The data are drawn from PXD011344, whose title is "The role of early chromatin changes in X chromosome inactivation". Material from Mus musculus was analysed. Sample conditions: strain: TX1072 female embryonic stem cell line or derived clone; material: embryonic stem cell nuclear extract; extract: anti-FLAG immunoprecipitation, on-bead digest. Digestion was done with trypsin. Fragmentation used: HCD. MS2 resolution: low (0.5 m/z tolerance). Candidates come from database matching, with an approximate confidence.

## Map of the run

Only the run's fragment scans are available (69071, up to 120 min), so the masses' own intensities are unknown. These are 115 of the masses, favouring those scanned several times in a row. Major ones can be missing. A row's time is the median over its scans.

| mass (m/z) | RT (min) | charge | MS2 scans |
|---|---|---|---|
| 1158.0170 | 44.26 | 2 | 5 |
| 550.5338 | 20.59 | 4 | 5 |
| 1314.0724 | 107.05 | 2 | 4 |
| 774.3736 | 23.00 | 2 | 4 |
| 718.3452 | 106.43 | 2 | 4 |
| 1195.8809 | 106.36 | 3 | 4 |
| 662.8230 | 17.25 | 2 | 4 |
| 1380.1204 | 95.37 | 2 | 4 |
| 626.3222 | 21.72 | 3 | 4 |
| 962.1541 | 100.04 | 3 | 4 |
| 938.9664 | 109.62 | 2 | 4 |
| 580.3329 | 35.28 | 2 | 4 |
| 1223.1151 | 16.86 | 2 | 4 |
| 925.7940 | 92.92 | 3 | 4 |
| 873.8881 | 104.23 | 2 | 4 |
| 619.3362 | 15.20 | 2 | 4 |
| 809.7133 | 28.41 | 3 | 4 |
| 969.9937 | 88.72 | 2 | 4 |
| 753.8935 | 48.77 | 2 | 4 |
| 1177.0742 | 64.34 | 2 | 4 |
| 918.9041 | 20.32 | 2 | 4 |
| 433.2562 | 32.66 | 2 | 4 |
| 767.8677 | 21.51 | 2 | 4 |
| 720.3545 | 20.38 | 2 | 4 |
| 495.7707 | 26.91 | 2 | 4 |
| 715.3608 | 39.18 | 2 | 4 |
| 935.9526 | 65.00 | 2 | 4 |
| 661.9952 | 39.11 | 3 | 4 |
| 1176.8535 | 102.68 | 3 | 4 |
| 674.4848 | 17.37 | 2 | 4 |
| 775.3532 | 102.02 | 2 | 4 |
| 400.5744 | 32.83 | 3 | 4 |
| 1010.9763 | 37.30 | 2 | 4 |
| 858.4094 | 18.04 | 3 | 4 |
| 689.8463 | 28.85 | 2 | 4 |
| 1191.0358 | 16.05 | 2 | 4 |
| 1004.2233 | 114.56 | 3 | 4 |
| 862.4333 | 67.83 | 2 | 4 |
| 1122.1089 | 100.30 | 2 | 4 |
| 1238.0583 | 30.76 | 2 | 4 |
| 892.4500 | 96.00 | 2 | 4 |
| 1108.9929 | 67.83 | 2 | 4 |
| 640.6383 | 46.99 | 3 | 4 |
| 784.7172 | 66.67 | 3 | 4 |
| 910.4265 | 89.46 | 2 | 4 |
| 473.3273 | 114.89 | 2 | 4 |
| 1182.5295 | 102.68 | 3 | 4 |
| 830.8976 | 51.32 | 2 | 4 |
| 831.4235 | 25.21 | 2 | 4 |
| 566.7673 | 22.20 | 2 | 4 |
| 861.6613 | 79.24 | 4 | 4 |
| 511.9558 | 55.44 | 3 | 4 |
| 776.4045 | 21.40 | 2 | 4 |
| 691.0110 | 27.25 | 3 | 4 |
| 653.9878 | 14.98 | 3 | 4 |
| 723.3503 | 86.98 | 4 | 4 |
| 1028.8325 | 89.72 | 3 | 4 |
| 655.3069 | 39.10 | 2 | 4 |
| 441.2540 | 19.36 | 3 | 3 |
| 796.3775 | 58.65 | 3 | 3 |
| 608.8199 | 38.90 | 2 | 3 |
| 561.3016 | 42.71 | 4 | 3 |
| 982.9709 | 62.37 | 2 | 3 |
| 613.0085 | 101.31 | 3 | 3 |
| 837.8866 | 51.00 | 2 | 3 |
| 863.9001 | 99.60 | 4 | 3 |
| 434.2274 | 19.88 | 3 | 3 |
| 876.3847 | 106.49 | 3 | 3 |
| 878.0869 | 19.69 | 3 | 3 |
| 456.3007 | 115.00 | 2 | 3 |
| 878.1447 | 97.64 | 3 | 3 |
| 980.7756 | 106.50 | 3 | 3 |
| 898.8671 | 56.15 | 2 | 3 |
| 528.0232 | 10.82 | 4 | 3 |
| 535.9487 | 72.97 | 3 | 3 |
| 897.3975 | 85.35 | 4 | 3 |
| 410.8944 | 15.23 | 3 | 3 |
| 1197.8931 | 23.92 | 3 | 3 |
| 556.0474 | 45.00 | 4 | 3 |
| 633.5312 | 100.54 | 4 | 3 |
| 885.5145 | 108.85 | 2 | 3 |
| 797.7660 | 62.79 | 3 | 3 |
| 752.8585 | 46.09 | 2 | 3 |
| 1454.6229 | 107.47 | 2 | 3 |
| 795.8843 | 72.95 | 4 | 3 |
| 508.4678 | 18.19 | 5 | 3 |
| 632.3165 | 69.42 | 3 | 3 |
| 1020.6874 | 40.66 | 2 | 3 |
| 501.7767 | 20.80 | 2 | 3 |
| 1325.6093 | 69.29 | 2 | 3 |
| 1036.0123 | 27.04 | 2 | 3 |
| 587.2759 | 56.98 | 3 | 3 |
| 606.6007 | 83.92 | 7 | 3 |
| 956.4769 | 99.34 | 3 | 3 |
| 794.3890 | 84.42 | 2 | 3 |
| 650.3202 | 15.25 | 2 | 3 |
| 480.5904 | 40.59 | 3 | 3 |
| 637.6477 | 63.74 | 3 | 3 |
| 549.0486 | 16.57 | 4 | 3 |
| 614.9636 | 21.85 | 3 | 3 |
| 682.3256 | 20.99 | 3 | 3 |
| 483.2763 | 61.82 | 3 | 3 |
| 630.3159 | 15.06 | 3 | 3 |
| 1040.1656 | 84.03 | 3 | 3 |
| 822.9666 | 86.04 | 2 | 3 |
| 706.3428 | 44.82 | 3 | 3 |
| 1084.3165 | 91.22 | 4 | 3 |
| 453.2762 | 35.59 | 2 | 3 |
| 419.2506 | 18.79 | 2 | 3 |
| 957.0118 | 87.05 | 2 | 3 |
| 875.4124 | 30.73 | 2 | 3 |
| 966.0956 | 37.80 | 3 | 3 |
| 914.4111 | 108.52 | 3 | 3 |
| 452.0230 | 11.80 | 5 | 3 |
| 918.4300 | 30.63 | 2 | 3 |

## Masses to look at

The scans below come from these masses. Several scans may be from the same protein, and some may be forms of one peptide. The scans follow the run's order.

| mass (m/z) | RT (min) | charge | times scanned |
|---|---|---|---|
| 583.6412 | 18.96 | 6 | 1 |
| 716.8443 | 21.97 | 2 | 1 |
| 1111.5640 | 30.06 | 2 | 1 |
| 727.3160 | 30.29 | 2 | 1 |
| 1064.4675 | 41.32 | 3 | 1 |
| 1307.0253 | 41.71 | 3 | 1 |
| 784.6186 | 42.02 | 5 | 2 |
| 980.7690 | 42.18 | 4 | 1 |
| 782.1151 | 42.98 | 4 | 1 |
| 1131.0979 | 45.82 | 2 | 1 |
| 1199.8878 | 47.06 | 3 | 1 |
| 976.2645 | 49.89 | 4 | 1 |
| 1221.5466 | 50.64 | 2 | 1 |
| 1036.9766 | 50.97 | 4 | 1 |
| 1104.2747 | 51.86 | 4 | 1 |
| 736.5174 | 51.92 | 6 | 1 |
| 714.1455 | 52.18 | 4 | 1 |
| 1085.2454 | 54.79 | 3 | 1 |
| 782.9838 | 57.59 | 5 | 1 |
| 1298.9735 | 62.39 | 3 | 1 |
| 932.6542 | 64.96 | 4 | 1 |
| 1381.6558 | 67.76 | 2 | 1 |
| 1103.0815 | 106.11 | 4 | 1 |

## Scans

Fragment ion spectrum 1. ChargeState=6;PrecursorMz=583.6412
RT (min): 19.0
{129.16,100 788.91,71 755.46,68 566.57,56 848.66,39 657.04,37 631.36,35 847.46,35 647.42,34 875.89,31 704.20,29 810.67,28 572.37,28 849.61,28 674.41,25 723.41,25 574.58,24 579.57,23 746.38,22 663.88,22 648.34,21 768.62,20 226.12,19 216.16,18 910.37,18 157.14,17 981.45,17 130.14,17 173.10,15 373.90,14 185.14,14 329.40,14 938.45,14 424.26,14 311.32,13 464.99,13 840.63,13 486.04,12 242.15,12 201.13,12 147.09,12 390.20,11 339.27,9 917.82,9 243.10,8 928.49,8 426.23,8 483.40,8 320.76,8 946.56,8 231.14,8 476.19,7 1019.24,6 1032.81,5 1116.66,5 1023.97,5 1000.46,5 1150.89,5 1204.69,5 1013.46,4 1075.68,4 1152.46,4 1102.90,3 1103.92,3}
Fragment matches: 129.16 y1-H2O | 147.09 y1 | 201.13 b2-H2O | 373.90 y6++ | 390.20 y3 | 424.26 y7++ | 426.23 b4-H2O | 483.40 b5-H2O | 486.04 b10++ | 572.37 b6 | 647.42 y5 | 746.38 y6 | 755.46 b8-NH3 | 847.46 y7 | 875.89 y23+++ | 917.82 y16++ | 928.49 y8-H2O | 938.45 y25+++ | 946.56 y8 | 1032.81 y18++ | 1075.68 y9 | 1150.89 y20++ | 1204.69 y10
Best match: MSKPGAISTPVKHVDDHPPKAVEEVTVEKNEK
Confidence: high, 99%

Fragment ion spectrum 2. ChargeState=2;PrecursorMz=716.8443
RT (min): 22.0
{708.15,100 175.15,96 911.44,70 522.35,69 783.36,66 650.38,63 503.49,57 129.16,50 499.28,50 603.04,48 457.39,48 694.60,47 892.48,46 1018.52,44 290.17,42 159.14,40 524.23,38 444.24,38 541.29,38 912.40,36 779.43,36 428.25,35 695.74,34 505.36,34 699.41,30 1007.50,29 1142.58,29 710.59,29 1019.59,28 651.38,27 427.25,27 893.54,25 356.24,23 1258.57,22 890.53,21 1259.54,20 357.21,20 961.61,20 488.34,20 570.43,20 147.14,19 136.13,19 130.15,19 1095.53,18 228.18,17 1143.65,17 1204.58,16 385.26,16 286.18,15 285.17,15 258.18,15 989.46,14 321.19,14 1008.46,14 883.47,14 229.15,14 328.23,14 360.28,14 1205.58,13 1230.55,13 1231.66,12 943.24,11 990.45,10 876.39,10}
Fragment matches: 136.13 imm. Y | 175.15 y1 | 321.19 y2-NH3 | 522.35 y4 | 524.23 b5-NH3 | 541.29 b5 | 650.38 y5 | 651.38 y5 isotope | 708.15 parent-H2O++ | 779.43 y6 | 783.36 b7 | 883.47 a8 | 892.48 y7 | 893.54 y7 isotope | 911.44 b8 | 912.40 b8 isotope | 989.46 y8-H2O | 1007.50 y8 | 1095.53 b10 | 1258.57 b11 | 1259.54 b11 isotope
Best match: [Gln->pyro-Glu]-QASRDLEQPSYR
Confidence: high, 99%

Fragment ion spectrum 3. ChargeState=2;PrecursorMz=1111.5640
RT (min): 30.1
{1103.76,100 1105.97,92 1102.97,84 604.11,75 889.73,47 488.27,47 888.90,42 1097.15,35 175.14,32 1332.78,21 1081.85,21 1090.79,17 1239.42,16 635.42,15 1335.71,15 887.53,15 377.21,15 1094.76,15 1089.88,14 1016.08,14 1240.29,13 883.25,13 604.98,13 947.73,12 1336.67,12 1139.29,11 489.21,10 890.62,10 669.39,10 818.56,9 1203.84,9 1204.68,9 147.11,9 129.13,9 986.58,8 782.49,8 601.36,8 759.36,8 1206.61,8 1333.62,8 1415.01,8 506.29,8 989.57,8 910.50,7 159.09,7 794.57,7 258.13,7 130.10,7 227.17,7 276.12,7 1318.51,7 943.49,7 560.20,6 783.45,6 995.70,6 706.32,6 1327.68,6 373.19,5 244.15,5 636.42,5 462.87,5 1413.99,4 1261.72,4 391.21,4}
Fragment matches: 175.14 y1 | 227.17 b2-NH3 | 244.15 b2 | 373.19 b3 | 488.27 b4 | 489.21 b4 isotope | 601.36 b5 | 635.42 y5 | 636.42 y5 isotope | 759.36 b7 | 782.49 y6 | 794.57 b14++ | 887.53 b8 | 910.50 y7 | 1102.97 parent-H2O++ | 1335.71 y11 | 1336.67 y11 isotope
Best match: SREDLSAQPVQTKFPAYER
Confidence: high, 99%

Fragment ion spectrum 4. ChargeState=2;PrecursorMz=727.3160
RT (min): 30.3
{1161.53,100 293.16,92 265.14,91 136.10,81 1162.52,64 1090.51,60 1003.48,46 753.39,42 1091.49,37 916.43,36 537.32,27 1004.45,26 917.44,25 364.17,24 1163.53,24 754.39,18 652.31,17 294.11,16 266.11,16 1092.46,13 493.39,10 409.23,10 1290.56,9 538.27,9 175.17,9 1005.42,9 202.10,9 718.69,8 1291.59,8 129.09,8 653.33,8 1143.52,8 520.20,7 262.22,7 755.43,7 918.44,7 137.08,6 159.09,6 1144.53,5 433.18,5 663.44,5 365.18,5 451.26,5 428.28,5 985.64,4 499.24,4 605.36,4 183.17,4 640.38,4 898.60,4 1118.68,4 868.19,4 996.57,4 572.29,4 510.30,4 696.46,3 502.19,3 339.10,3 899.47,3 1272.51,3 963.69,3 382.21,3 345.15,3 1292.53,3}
Fragment matches: 175.17 y1 | 262.22 y2 | 265.14 a2 | 293.16 b2 | 364.17 b3 | 365.18 b3 isotope | 409.23 y3 | 433.18 b4-H2O | 451.26 b4 | 493.39 y8-H2O++ | 502.19 y8++ | 510.30 a5 | 520.20 b5-H2O | 537.32 y4 | 538.27 b5 | 572.29 y10-H2O++ | 652.31 y5 | 653.33 y5 isotope | 753.39 y6 | 754.39 y6 isotope | 916.43 y7 | 1003.48 y8 | 1004.45 y8 isotope | 1090.51 y9 | 1091.49 y9 isotope | 1143.52 y10-H2O | 1161.53 y10 | 1162.52 y10 isotope | 1272.51 y11-H2O | 1290.56 y11 | 1291.59 y11 isotope
Best match: YEASSYTDQFSR
Confidence: high, 99%

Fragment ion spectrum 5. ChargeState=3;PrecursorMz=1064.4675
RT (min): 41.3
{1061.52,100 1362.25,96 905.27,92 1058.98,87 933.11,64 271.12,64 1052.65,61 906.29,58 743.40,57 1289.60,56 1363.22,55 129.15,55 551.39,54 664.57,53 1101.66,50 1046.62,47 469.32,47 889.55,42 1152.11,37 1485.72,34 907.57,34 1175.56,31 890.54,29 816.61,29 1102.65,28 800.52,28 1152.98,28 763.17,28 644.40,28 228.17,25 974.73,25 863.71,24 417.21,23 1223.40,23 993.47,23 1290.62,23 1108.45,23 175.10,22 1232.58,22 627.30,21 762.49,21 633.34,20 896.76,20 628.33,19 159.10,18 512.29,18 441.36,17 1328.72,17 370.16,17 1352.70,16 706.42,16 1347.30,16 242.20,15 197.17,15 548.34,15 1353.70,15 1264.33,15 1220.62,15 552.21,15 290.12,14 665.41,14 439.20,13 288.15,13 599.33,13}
Fragment matches: 228.17 b2 | 271.12 y2 | 370.16 y3 | 441.36 a4 | 469.32 b4 | 548.34 b5-H2O | 551.39 b10++ | 664.57 b12++ | 743.40 y6 | 762.49 b14++ | 863.71 b16++ | 889.55 b8 | 890.54 b8 isotope | 933.11 y16++ | 974.73 b26+++ | 993.47 y8 | 1101.66 b10 | 1102.65 b10 isotope | 1108.45 y9 | 1152.11 y20++ | 1220.62 y21++ | 1223.40 y10 | 1264.33 y22++ | 1347.30 b24++ | 1362.25 y24++
Best match: KVQIPVSHPDPEPVSDNEDDSYDEEVHD
Confidence: high, 99%

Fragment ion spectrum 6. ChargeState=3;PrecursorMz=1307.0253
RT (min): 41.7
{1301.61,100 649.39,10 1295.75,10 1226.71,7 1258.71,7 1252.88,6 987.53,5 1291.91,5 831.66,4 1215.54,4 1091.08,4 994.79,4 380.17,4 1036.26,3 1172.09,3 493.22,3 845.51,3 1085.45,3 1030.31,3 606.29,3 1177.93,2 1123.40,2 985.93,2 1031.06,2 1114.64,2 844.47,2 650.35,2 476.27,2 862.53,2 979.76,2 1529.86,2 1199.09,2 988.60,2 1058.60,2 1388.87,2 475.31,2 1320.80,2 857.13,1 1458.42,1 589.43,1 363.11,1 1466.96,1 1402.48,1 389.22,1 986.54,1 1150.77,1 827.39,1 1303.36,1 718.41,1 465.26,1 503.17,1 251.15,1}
Fragment matches: 380.17 b3 | 389.22 y3 | 476.27 b4-NH3 | 493.22 b4 | 606.29 b5 | 649.39 y5 | 650.35 y5 isotope | 844.47 b7-H2O | 845.51 b7-NH3 | 987.53 y8 | 988.60 y8 isotope | 994.79 b18++ | 1291.91 y22++
Best match: QNHILKQPALGHPGQRPDKEPNLAYEPQLPYIEK
Confidence: high, 99%

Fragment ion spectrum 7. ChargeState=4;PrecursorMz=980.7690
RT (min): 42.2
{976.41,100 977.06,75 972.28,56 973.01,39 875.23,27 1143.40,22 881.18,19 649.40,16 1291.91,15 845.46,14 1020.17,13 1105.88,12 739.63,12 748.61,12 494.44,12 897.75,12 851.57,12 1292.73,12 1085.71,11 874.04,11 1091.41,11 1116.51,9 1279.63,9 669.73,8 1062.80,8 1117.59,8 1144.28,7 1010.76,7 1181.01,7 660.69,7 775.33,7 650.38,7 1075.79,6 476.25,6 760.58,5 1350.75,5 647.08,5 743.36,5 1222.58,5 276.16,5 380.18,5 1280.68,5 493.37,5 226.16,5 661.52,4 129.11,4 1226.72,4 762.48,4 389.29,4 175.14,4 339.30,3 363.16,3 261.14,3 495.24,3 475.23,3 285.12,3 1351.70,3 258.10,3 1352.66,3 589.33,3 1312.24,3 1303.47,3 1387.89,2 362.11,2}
Fragment matches: 129.11 y1-H2O | 226.16 b2-NH3 | 258.10 y2-H2O | 276.16 y2 | 362.11 b3-H2O | 363.16 b3-NH3 | 380.18 b3 | 389.29 y3 | 475.23 b4-H2O | 476.25 b4-NH3 | 493.37 b4 | 494.44 y8++ | 589.33 b5-NH3 | 649.40 y5 | 650.38 y5 isotope | 669.73 b12++ | 762.48 y6 | 845.46 b7-NH3 | 881.18 b24+++ | 972.28 b26-H2O+++ | 976.41 parent-H2O++++ | 1020.17 y27+++ | 1062.80 y28+++ | 1116.51 y9 | 1117.59 y9 isotope | 1143.40 b10 or y30+++ | 1279.63 y10 | 1280.68 y10 isotope | 1291.91 y22++ | 1350.75 y11 | 1351.70 y11 isotope
Best match: QNHILKQPALGHPGQRPDKEPNLAYEPQLPYIEK as its M+1 isotope
Confidence: low, 40%
Also possible: QNHILKQPALGHPGQ[Deamidated]RPDKEPNLAYEPQLPYIEK (very low, 10%); QNHILKQ[Deamidated]PALGHPGQRPDKEPNLAYEPQLPYIEK (very low, 10%); QNHILKQPALGHPGQRPDKEPN[Deamidated]LAYEPQLPYIEK (very low, 10%); other (very low, 30%)

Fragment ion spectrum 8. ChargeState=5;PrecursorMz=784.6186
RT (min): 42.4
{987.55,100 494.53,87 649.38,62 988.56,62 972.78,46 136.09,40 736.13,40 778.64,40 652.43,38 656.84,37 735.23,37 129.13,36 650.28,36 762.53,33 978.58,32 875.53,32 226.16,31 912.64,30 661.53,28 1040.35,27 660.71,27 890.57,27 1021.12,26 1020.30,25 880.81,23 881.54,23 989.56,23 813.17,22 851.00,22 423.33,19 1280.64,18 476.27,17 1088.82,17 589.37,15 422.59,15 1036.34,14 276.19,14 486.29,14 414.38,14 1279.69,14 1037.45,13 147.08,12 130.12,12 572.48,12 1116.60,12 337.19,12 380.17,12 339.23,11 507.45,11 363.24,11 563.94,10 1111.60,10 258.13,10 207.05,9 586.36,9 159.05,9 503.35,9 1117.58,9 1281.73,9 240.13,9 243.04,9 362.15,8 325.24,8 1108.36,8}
Same neutral mass as scan 6, at another charge. The peaks in common include scan 6's b3, y5 and y8.
Fragment matches: 129.13 y1-H2O | 136.09 imm. Y | 147.08 y1 | 226.16 b2-NH3 | 243.04 b2 | 258.13 y2-H2O | 276.19 y2 | 325.24 y5++ | 362.15 b3-H2O | 363.24 b3-NH3 | 380.17 b3 | 476.27 b4-NH3 | 494.53 y8++ | 572.48 b10++ | 589.37 b5-NH3 | 649.38 y5 | 762.53 y6 | 890.57 y7 | 978.58 b26+++ | 987.55 y8 | 988.56 y8 isotope | 1020.30 y27+++ | 1116.60 y9 | 1117.58 y9 isotope | 1279.69 y10
Best match: QNHILKQPALGHPGQRPDKEPNLAYEPQLPYIEK
Confidence: fairly high, 90%

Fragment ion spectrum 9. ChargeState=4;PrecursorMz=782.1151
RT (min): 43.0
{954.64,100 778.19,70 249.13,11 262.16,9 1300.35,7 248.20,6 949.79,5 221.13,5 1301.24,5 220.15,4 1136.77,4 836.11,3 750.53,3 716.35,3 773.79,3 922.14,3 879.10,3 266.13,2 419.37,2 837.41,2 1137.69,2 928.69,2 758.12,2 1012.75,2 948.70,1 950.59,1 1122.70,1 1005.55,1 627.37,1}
Fragment matches: 248.20 b2-H2O | 249.13 b2-NH3 | 262.16 y2 | 266.13 b2 | 419.37 y7++ | 627.37 y5 | 716.35 b12++ | 836.11 y21+++ | 837.41 y7 | 879.10 y22+++ | 1005.55 y9
Best match: QHPEEASERGYFQRFEEPAPLSYDSR
Confidence: fairly high, 90%

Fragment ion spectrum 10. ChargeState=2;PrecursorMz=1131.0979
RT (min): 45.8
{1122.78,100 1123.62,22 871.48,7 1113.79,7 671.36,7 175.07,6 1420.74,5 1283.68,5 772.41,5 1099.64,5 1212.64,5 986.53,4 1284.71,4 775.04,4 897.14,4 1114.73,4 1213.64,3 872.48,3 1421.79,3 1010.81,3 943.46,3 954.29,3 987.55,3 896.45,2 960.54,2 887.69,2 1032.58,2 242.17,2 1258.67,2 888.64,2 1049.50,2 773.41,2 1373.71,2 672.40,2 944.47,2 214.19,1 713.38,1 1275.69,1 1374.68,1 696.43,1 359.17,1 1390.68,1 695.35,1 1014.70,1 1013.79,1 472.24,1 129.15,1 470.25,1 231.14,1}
Fragment matches: 175.07 y1 | 214.19 a2 | 242.17 b2 | 470.25 b4 | 671.36 y6 | 672.40 y6 isotope | 695.35 b6-H2O | 713.38 b6 | 772.41 y7 | 773.41 y7 isotope | 775.04 y14++ | 871.48 y8 | 872.48 y8 isotope | 896.45 y16++ | 954.29 y17++ | 960.54 b8-H2O | 986.53 y9 | 987.55 y9 isotope | 1010.81 y18++ | 1032.58 b9-NH3 | 1049.50 b9 | 1099.64 y10 | 1212.64 y11 | 1213.64 y11 isotope | 1258.67 b11-NH3 | 1275.69 b11 | 1283.68 y12 | 1284.71 y12 isotope | 1373.71 b12-NH3 | 1374.68 b12-NH3 isotope | 1420.74 y13 | 1421.79 y13 isotope
Best match: QIIDQDKHALLDVTPNAVDR
Confidence: high, 99%

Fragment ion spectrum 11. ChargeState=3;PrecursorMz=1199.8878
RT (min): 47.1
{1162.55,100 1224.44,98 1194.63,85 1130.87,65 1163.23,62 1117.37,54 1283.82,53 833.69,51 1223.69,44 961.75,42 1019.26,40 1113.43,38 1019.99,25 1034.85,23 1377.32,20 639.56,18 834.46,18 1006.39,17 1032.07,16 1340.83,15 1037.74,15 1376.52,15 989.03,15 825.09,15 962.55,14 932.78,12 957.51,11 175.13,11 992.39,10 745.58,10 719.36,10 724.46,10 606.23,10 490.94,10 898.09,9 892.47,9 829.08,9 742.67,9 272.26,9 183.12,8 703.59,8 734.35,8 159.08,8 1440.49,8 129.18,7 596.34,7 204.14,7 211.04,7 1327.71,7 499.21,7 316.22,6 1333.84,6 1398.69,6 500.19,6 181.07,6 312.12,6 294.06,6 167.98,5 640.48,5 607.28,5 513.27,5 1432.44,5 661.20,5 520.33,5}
Fragment matches: 159.08 imm. W | 175.13 y1 | 183.12 a2 | 211.04 b2 | 272.26 y2 | 294.06 b3-H2O | 312.12 b3 | 520.33 y4-NH3 | 639.56 y10++ | 703.59 y11++ | 719.36 b6 | 833.69 y13++ | 961.75 y15++ | 1006.39 y8-H2O or b16-H2O++ | 1019.26 y16++ | 1162.55 y27+++ or y9-H2O | 1376.52 y21++ | 1440.49 y22++
Best match: IPTYEDQWSYYDDKQPYQPRPFENQHPR
Confidence: fairly high, 90%

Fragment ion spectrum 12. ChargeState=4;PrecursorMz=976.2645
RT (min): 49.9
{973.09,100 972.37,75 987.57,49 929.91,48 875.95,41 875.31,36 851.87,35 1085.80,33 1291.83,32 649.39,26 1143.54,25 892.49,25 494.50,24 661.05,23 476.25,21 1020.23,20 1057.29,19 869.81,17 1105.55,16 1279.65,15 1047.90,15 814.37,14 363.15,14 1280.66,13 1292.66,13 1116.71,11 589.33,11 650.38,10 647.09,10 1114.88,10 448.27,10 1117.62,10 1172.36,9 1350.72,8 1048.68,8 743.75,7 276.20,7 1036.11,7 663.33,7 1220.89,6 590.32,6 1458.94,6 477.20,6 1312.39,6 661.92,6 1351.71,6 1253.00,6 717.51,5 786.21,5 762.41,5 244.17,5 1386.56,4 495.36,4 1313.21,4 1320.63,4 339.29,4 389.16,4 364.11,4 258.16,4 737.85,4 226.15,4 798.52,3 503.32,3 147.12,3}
Relative to scan 6, this peptide measures about 17.03 Da lighter. Recurring here: scan 6's y3, y5, y8 and y22++. Moved by the same mass: scan 6's b3 to 363.15, b4 to 476.25, b5 to 589.33.
Fragment matches: 147.12 y1 | 226.15 b2 | 258.16 y2-H2O | 276.20 y2 | 363.15 b3 | 364.11 b3 isotope | 389.16 y3 | 448.27 a4 | 476.25 b4 | 477.20 b4 isotope | 494.50 y8++ | 589.33 b5 | 649.39 y5 | 650.38 y5 isotope | 661.05 b12++ | 717.51 b6 | 762.41 y6 | 851.87 b23+++ | 875.31 b24+++ | 929.91 b25+++ | 987.57 y8 | 1020.23 y27+++ | 1047.90 b28+++ | 1105.55 y29+++ or b20-H2O++ | 1114.88 b20++ | 1116.71 y9 | 1117.62 y9 isotope | 1279.65 y10 | 1280.66 y10 isotope | 1291.83 y22++ | 1312.39 b24++ | 1320.63 b12 | 1350.72 y11 | 1351.71 y11 isotope
Best match: [Gln->pyro-Glu]-QNHILKQPALGHPGQRPDKEPNLAYEPQLPYIEK
Confidence: high, 99%

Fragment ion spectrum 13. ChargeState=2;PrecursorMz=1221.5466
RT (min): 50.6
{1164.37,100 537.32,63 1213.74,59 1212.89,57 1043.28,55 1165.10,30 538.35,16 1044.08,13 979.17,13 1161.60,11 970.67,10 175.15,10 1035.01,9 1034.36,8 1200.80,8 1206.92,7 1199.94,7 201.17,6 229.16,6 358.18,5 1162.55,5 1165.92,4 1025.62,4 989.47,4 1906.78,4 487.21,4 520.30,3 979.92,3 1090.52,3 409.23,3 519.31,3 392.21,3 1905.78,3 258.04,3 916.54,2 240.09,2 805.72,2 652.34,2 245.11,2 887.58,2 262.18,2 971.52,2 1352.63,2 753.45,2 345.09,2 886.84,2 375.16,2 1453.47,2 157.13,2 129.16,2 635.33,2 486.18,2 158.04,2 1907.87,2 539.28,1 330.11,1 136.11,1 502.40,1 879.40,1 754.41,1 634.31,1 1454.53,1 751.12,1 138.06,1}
Compared with scan 4, the neutral mass is about 988.46 Da heavier. Recurring here: that scan's y1, y2, y3, y4, y6, y7, y9 and y10. Shifted by that mass: that scan's b3 to 1352.63 (b11 here).
Fragment matches: 136.11 imm. Y | 157.13 y1-H2O | 175.15 y1 | 201.17 a2 | 229.16 b2 | 245.11 y2-NH3 | 262.18 y2 | 358.18 b3 | 392.21 y3-NH3 | 409.23 y3 | 519.31 y4-H2O | 520.30 y4-NH3 | 537.32 y4 | 538.35 y4 isotope | 634.31 y5-H2O | 635.33 y5-NH3 | 753.45 y6 | 754.41 y6 isotope | 916.54 y7 | 979.17 y16++ | 989.47 b8 | 1043.28 y17++ | 1090.52 y9 | 1161.60 y10 | 1162.55 y10 isotope | 1164.37 y19++ | 1212.89 parent-H2O++ | 1352.63 b11 | 1905.78 b16 | 1906.78 b16 isotope
Best match: DLEQPSYRYEASSYTDQFSR
Confidence: high, 99%

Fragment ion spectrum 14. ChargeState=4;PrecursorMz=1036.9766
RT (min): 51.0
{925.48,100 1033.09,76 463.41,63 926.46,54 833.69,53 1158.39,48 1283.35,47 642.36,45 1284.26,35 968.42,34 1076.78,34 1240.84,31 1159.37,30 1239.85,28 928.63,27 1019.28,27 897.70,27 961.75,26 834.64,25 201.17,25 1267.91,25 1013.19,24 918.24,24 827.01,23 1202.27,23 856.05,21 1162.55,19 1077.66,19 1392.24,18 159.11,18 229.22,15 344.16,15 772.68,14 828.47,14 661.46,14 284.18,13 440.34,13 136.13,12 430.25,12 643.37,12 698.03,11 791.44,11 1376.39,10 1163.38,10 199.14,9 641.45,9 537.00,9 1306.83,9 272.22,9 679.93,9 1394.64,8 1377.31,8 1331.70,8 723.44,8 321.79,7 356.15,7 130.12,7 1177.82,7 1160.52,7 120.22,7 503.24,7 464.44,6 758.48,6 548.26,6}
Relative to scan 11, the neutral mass is about 547.24 Da heavier. The peaks in common include that scan's y2, y13++, y15++, y16++ and y21++. Moved by the same mass: that scan's b2 to 758.48 (b6 here).
Fragment matches: 136.13 imm. Y | 159.11 imm. W | 272.22 y2 | 430.25 b7++ | 548.26 b4 | 661.46 b5 | 679.93 y16+++ | 698.03 b11++ | 758.48 b6 | 772.68 y18+++ | 827.01 y19+++ | 833.69 y13++ | 856.05 y20+++ | 897.70 y14++ | 961.75 y15++ | 1019.28 y16++ | 1076.78 y17++ | 1158.39 y18++ | 1162.55 y9-H2O or y27+++ | 1239.85 y19++ | 1240.84 b19++ | 1283.35 y20++ | 1376.39 y21++ | 1394.64 b11
Best match: FEDRIPTYEDQWSYYDDKQPYQPRPFENQHPR
Confidence: high, 99%

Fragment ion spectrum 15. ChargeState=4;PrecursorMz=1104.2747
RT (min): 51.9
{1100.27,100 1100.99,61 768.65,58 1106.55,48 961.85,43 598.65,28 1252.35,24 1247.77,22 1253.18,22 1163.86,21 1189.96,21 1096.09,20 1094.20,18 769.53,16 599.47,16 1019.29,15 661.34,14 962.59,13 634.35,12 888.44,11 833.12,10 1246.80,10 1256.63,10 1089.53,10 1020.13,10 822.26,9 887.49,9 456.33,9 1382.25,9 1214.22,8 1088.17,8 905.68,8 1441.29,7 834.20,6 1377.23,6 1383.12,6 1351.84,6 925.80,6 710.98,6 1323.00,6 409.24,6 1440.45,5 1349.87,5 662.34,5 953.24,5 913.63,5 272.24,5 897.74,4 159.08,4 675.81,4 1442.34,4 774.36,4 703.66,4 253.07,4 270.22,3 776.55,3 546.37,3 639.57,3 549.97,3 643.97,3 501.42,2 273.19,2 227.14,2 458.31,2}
Against scan 14, the neutral mass is about 269.19 Da heavier. Shared peaks include that scan's y2, y14++, y15++ and y16++.
Fragment matches: 159.08 imm. W | 253.07 b2-NH3 | 270.22 b2 | 272.24 y2 | 409.24 y3 | 546.37 b4 | 634.35 y5-NH3 | 639.57 y10++ | 661.34 b5 | 662.34 b5 isotope | 710.98 b11++ | 768.65 b12++ | 897.74 y14++ | 913.63 b7-NH3 | 961.85 y15++ | 1019.29 y16++ | 1189.96 b18++ | 1252.35 y29+++ | 1440.45 y22++
Best match: LRFEDRIPTYEDQWSYYDDKQPYQPRPFENQHPR
Confidence: fairly high, 90%

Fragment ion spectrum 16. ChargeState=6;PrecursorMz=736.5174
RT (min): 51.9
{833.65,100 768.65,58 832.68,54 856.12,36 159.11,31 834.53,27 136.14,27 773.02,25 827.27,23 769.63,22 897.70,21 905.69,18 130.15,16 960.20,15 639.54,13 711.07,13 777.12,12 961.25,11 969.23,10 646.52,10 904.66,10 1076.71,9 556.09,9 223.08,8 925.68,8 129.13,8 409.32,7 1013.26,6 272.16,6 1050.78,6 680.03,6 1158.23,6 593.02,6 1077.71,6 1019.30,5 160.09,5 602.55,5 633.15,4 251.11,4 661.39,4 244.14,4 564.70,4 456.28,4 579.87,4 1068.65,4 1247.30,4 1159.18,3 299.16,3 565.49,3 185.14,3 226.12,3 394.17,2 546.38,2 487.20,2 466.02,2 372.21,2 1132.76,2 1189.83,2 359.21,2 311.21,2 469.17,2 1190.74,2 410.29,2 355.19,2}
Same neutral mass as scan 15, in a different charge state and at about the same time. The peaks in common include that scan's b4, b5, b11++, b12++, y2, y10++, y14++ and y16++.
Fragment matches: 136.14 imm. Y | 159.11 imm. W | 272.16 y2 | 546.38 b4 | 639.54 y10++ | 646.52 b10++ | 661.39 b5 | 711.07 b11++ | 768.65 b12++ | 832.68 b13++ | 833.65 y13++ | 856.12 y20+++ | 897.70 y14++ | 925.68 b14++ | 969.23 b15++ | 1019.30 y16++ | 1050.78 b16++ | 1076.71 y17++ | 1158.23 y18++ | 1247.30 b19++
Best match: LRFEDRIPTYEDQWSYYDDKQPYQPRPFENQHPR
Confidence: high, 99%

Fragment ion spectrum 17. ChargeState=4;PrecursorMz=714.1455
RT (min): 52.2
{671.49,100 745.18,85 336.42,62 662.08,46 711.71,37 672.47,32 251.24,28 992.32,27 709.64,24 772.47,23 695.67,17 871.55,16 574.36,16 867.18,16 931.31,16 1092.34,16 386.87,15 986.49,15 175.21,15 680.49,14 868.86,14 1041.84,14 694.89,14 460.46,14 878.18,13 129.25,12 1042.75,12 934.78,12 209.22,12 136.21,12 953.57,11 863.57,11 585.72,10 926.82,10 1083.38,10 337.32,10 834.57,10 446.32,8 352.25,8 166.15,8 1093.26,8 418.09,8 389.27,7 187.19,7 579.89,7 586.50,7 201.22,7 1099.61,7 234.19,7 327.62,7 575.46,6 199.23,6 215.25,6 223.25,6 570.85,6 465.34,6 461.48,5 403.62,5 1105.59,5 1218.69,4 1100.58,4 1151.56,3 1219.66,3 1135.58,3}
Relative to scan 10, the neutral mass is about 592.37 Da heavier. Shared peaks include that scan's y1, y6, y7, y8, y9 and y10. Shifted by that mass: that scan's b2 to 834.57 (b7 here).
Fragment matches: 175.21 y1 | 223.25 a2 | 251.24 b2 | 336.42 y6++ | 352.25 b3 | 386.87 y7++ | 389.27 y3 | 418.09 b7++ | 460.46 y4 | 461.48 y4 isotope | 465.34 b4 | 574.36 y5 | 662.08 b17+++ | 671.49 y6 | 672.47 y6 isotope | 694.89 b18+++ | 772.47 y7 | 834.57 b7 | 871.55 y8 | 878.18 b15++ | 934.78 b16++ | 986.49 y9 | 992.32 b17++ | 1041.84 b18++ | 1083.38 b19-H2O++ | 1092.34 b19++ | 1099.61 y10 | 1100.58 y10 isotope
Best match: LHTIKQIIDQDKHALLDVTPNAVDR
Confidence: high, 99%

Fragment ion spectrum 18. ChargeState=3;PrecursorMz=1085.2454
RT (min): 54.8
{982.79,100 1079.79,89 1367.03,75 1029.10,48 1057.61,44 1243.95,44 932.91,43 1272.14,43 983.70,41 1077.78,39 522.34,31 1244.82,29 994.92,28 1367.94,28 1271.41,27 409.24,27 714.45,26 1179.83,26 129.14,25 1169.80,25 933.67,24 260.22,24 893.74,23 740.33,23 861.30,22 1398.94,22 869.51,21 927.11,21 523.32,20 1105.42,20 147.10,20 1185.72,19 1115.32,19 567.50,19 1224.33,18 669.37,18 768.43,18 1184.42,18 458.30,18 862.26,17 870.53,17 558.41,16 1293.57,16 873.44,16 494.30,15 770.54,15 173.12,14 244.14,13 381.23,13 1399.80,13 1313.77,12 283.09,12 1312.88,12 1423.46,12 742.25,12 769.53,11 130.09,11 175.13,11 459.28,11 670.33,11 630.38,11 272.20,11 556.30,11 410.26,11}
Fragment matches: 129.14 y1-H2O | 147.10 y1 | 244.14 a3 | 260.22 y2 | 272.20 b3 | 381.23 a4 | 409.24 b4 | 458.30 y4 | 494.30 a5 | 522.34 b5 | 556.30 y5-NH3 | 558.41 y10++ | 630.38 y6 | 669.37 b6 | 768.43 b7 | 769.53 b7 isotope | 869.51 y8-H2O | 893.74 y17++ | 932.91 b26+++ | 1115.32 y21++ | 1179.83 y22++ | 1184.42 b22++ | 1243.95 y23++ | 1293.57 y24++ | 1312.88 b24++ | 1367.03 y25++ | 1398.94 b26++ | 1423.46 y26++
Best match: LASHIFVKEISQDSLAARDGN[Deamidated]IQEGDVVLK
Confidence: low, 55%
Also possible: LASHIFVKEISQ[Deamidated]DSLAARDGNIQEGDVVLK (very low, 15%); LASHIFVKEISQDSLAARDGNIQ[Deamidated]EGDVVLK (very low, 5%); other (very low, 25%)
These differ only in where the modification sits.

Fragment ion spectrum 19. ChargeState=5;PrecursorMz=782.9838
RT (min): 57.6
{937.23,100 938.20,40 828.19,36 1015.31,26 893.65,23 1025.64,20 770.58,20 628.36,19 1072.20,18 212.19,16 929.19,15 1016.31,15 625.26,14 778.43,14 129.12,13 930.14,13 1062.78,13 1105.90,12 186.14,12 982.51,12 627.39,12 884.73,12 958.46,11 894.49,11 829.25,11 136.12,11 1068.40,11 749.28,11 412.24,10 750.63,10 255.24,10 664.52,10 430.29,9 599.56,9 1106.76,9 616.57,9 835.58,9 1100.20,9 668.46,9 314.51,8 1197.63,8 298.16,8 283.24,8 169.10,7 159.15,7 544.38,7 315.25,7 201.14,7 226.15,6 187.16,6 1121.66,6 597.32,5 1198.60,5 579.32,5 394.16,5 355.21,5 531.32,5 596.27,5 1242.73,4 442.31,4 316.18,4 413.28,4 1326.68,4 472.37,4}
Fragment matches: 129.12 y1-H2O | 212.19 b3 | 255.24 a4 | 283.24 b4 | 394.16 b5-H2O | 412.24 b5 | 544.38 y4 | 579.32 b7-H2O | 597.32 b7 | 599.56 y10++ | 770.58 y13++ | 828.19 y14++ | 835.58 b16++ | 893.65 y15++ | 937.23 y16++ | 982.51 y26+++ | 1015.31 y18++ | 1072.20 y19++ | 1105.90 y29+++ | 1121.66 y20++ | 1197.63 y10 | 1198.60 y10 isotope | 1326.68 y11
Best match: GGPAEGQLQENDRVAM[Oxidation]VNGVSMDNVEHAFAVQQLRK
Confidence: fairly high, 90%

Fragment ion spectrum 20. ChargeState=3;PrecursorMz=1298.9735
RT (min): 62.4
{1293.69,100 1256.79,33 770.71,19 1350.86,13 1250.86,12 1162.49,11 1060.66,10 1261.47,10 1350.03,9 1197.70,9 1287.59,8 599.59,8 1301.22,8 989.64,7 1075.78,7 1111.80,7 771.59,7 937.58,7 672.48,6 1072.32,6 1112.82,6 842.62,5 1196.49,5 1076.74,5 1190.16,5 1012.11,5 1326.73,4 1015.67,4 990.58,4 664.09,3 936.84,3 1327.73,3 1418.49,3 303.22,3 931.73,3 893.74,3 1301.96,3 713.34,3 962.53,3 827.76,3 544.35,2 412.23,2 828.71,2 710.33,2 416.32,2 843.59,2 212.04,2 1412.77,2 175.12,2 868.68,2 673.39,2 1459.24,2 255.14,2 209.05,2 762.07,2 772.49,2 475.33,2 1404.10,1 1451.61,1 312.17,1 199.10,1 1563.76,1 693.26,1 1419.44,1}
Compared with scan 19, this peptide measures about 15.98 Da lighter. The peaks in common include that scan's b5, y4, y10, y10++, y11, y13++, y15++ and y19++.
Fragment matches: 212.04 b3 | 303.22 y2 | 412.23 b5 | 416.32 y3 | 544.35 y4 | 599.59 y10++ | 664.09 y11++ | 672.48 y5 | 673.39 y5 isotope | 710.33 b8 | 770.71 y13++ | 842.62 y7 | 843.59 y7 isotope | 893.74 y15++ | 962.53 b19++ | 989.64 y8 | 990.58 y8 isotope | 1012.11 b20++ | 1060.66 y9 | 1072.32 y19++ | 1196.49 b12 | 1197.70 y10 | 1326.73 y11 | 1327.73 y11 isotope | 1350.03 b26++ or y24++
Best match: GGPAEGQLQENDRVAMVNGVSMDNVEHAFAVQQLRK
Confidence: high, 99%

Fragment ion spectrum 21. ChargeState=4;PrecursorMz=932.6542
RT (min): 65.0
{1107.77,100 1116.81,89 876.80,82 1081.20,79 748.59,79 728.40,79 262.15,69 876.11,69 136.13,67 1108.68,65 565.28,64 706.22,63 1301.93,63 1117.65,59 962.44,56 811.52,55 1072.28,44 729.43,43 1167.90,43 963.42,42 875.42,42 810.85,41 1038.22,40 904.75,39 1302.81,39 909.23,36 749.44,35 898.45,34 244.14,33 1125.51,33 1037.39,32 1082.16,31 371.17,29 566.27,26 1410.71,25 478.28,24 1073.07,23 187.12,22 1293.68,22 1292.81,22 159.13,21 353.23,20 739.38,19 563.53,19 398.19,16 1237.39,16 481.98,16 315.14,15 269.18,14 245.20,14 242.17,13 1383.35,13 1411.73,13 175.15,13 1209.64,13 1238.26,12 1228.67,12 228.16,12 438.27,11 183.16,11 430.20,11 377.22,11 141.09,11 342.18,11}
Fragment matches: 136.13 imm. Y | 159.13 a2 | 175.15 y1 | 187.12 b2 | 244.14 b3 | 262.15 y2 | 315.14 b4 | 377.22 y3 | 398.19 b5-H2O | 438.27 y7++ | 478.28 y4 | 481.98 y8++ | 563.53 y9++ | 565.28 y5 | 566.27 y5 isotope | 728.40 y6 | 729.43 y6 isotope | 748.59 y13++ | 875.42 y7 | 962.44 y8 | 963.42 y8 isotope | 1037.39 b19++ or y27+++ | 1081.20 b20++ | 1116.81 b21++ | 1125.51 y9 | 1237.39 b24++ | 1292.81 b25-H2O++ | 1301.93 b25++ | 1383.35 b26++
Best match: ADGATSDDLDLHDDRLSYLSAPGSEYSM[Oxidation]YSTDSR as its M+1 isotope
Confidence: fairly high, 85%
Also possible: other (very low, 15%)

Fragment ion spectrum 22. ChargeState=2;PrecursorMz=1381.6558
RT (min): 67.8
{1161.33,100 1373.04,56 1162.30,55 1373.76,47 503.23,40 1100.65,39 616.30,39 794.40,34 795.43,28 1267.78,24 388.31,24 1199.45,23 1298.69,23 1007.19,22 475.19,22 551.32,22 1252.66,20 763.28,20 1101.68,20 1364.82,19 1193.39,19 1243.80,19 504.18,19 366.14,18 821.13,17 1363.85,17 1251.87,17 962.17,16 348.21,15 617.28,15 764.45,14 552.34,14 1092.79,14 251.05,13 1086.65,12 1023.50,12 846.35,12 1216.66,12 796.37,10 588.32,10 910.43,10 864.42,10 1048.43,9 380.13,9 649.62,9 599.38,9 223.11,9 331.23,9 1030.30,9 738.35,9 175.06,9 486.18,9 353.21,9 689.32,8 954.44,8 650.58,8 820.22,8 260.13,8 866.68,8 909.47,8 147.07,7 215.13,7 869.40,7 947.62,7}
Fragment matches: 147.07 y1 | 260.13 y2 | 331.23 y3 | 348.21 b3-H2O | 366.14 b3 | 388.31 y4 | 475.19 a4 | 486.18 b4-NH3 | 503.23 b4 | 551.32 y5 | 588.32 a5 | 599.38 b5-NH3 | 616.30 b5 | 617.28 b5 isotope | 763.28 b6 | 794.40 y7 | 846.35 b7-H2O | 864.42 b7 | 909.47 y8 | 947.62 b8-H2O | 1023.50 y9 | 1048.43 b9-H2O | 1216.66 b21++ | 1267.78 y22++ | 1373.04 parent-H2O++
Best match: NNHHLFTTTIN[Deamidated]LNSMNDGWYGALK
Confidence: low, 45%
Also possible: NNHHLFTTTINLN[Deamidated]SMNDGWYGALK (very low, 35%); NNHHLFTTTINLNSMN[Deamidated]DGWYGALK (very low, 5%)
These differ only in where the modification sits.

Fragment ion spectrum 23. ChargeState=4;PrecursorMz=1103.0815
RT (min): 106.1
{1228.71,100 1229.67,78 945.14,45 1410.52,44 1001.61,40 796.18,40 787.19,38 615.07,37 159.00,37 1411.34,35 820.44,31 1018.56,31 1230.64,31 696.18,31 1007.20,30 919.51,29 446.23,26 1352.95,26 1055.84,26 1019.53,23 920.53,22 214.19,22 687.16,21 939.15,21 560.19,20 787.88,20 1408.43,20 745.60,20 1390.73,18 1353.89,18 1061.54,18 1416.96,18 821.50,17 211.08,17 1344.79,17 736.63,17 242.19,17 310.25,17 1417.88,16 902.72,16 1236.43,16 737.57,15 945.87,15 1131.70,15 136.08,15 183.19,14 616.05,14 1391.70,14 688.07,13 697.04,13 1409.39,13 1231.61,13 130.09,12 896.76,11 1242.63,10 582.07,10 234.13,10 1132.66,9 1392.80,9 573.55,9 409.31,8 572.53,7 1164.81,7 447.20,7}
Fragment matches: 130.09 y1-NH3 | 136.08 imm. Y | 159.00 imm. W | 214.19 a2 | 234.13 y2 | 242.19 b2 | 446.23 y4 | 447.20 y4 isotope | 560.19 y5 | 582.07 b10++ | 615.07 y11++ | 745.60 b13++ | 796.18 b14++ | 820.44 y7 | 821.50 y7 isotope | 919.51 y8 | 920.53 y8 isotope | 945.14 b25+++ | 1007.20 b26+++ or y26+++ | 1018.56 y9 | 1019.53 y9 isotope | 1061.54 b27+++ | 1131.70 y10 | 1132.66 y10 isotope | 1228.71 y11 | 1229.67 y11 isotope | 1352.95 b24++ or y23-H2O++ | 1390.73 b12 | 1410.52 y24++ | 1416.96 b25++
Best match: QIIDQDKHALLDVTPNAVDRLNYAQWYPIVVFLNPDSK
Confidence: fairly high, 90%

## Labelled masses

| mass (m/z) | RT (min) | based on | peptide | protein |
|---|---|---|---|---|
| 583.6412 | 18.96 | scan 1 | MSKPGAISTPVKHVDDHPPKAVEEVTVEKNEK | Tjp1 |
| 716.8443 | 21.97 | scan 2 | [Gln->pyro-Glu]-QASRDLEQPSYR | Tjp1 |
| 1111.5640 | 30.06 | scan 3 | SREDLSAQPVQTKFPAYER | Tjp1 |
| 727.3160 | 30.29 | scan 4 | YEASSYTDQFSR | a variant or close relative of Tjp1 |
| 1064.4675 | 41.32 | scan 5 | KVQIPVSHPDPEPVSDNEDDSYDEEVHD | Tjp1 |
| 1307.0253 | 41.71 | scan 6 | QNHILKQPALGHPGQRPDKEPNLAYEPQLPYIEK | Tjp1 |
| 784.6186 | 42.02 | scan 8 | QNHILKQPALGHPGQRPDKEPNLAYEPQLPYIEK | Tjp1 |
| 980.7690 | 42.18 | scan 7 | QNHILKQPALGHPGQRPDKEPNLAYEPQLPYIEK as its M+1 isotope (only a guess) | Tjp1, if the peptide is right |
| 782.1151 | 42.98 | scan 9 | QHPEEASERGYFQRFEEPAPLSYDSR | Tjp1 |
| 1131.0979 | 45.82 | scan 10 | QIIDQDKHALLDVTPNAVDR | Tjp1 |
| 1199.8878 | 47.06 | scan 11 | IPTYEDQWSYYDDKQPYQPRPFENQHPR | Tjp1 |
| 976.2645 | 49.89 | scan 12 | [Gln->pyro-Glu]-QNHILKQPALGHPGQRPDKEPNLAYEPQLPYIEK | Tjp1 |
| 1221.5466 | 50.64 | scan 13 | DLEQPSYRYEASSYTDQFSR | a variant or close relative of Tjp1 |
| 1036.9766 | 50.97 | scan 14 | FEDRIPTYEDQWSYYDDKQPYQPRPFENQHPR | Tjp1 |
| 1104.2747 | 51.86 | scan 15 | LRFEDRIPTYEDQWSYYDDKQPYQPRPFENQHPR | Tjp1 |
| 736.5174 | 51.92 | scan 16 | LRFEDRIPTYEDQWSYYDDKQPYQPRPFENQHPR | Tjp1 |
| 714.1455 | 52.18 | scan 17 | LHTIKQIIDQDKHALLDVTPNAVDR | Tjp1 |
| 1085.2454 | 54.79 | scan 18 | LASHIFVKEISQDSLAARDGN[Deamidated]IQEGDVVLK (uncertain) | Tjp1, if the peptide is right |
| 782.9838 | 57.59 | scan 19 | GGPAEGQLQENDRVAM[Oxidation]VNGVSMDNVEHAFAVQQLRK | Tjp1 |
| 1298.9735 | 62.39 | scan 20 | GGPAEGQLQENDRVAMVNGVSMDNVEHAFAVQQLRK | Tjp1 |
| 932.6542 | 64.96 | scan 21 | ADGATSDDLDLHDDRLSYLSAPGSEYSM[Oxidation]YSTDSR as its M+1 isotope | Tjp1 |
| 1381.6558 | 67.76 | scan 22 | NNHHLFTTTIN[Deamidated]LNSMNDGWYGALK (site uncertain) | Tjp1 |
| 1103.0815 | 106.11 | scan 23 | QIIDQDKHALLDVTPNAVDRLNYAQWYPIVVFLNPDSK | Tjp1 |

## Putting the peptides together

- Scans 1, 2, 3, 4, 5, 6, 8, 9, 10, 11, 12, 13, 14, 15, 16, 17, 19, 20, 21, 22 and 23: 17 peptides of Tight junction protein 1 (Tjp1, P39447) or of its close relatives. Scans 7 and 18 may belong here too.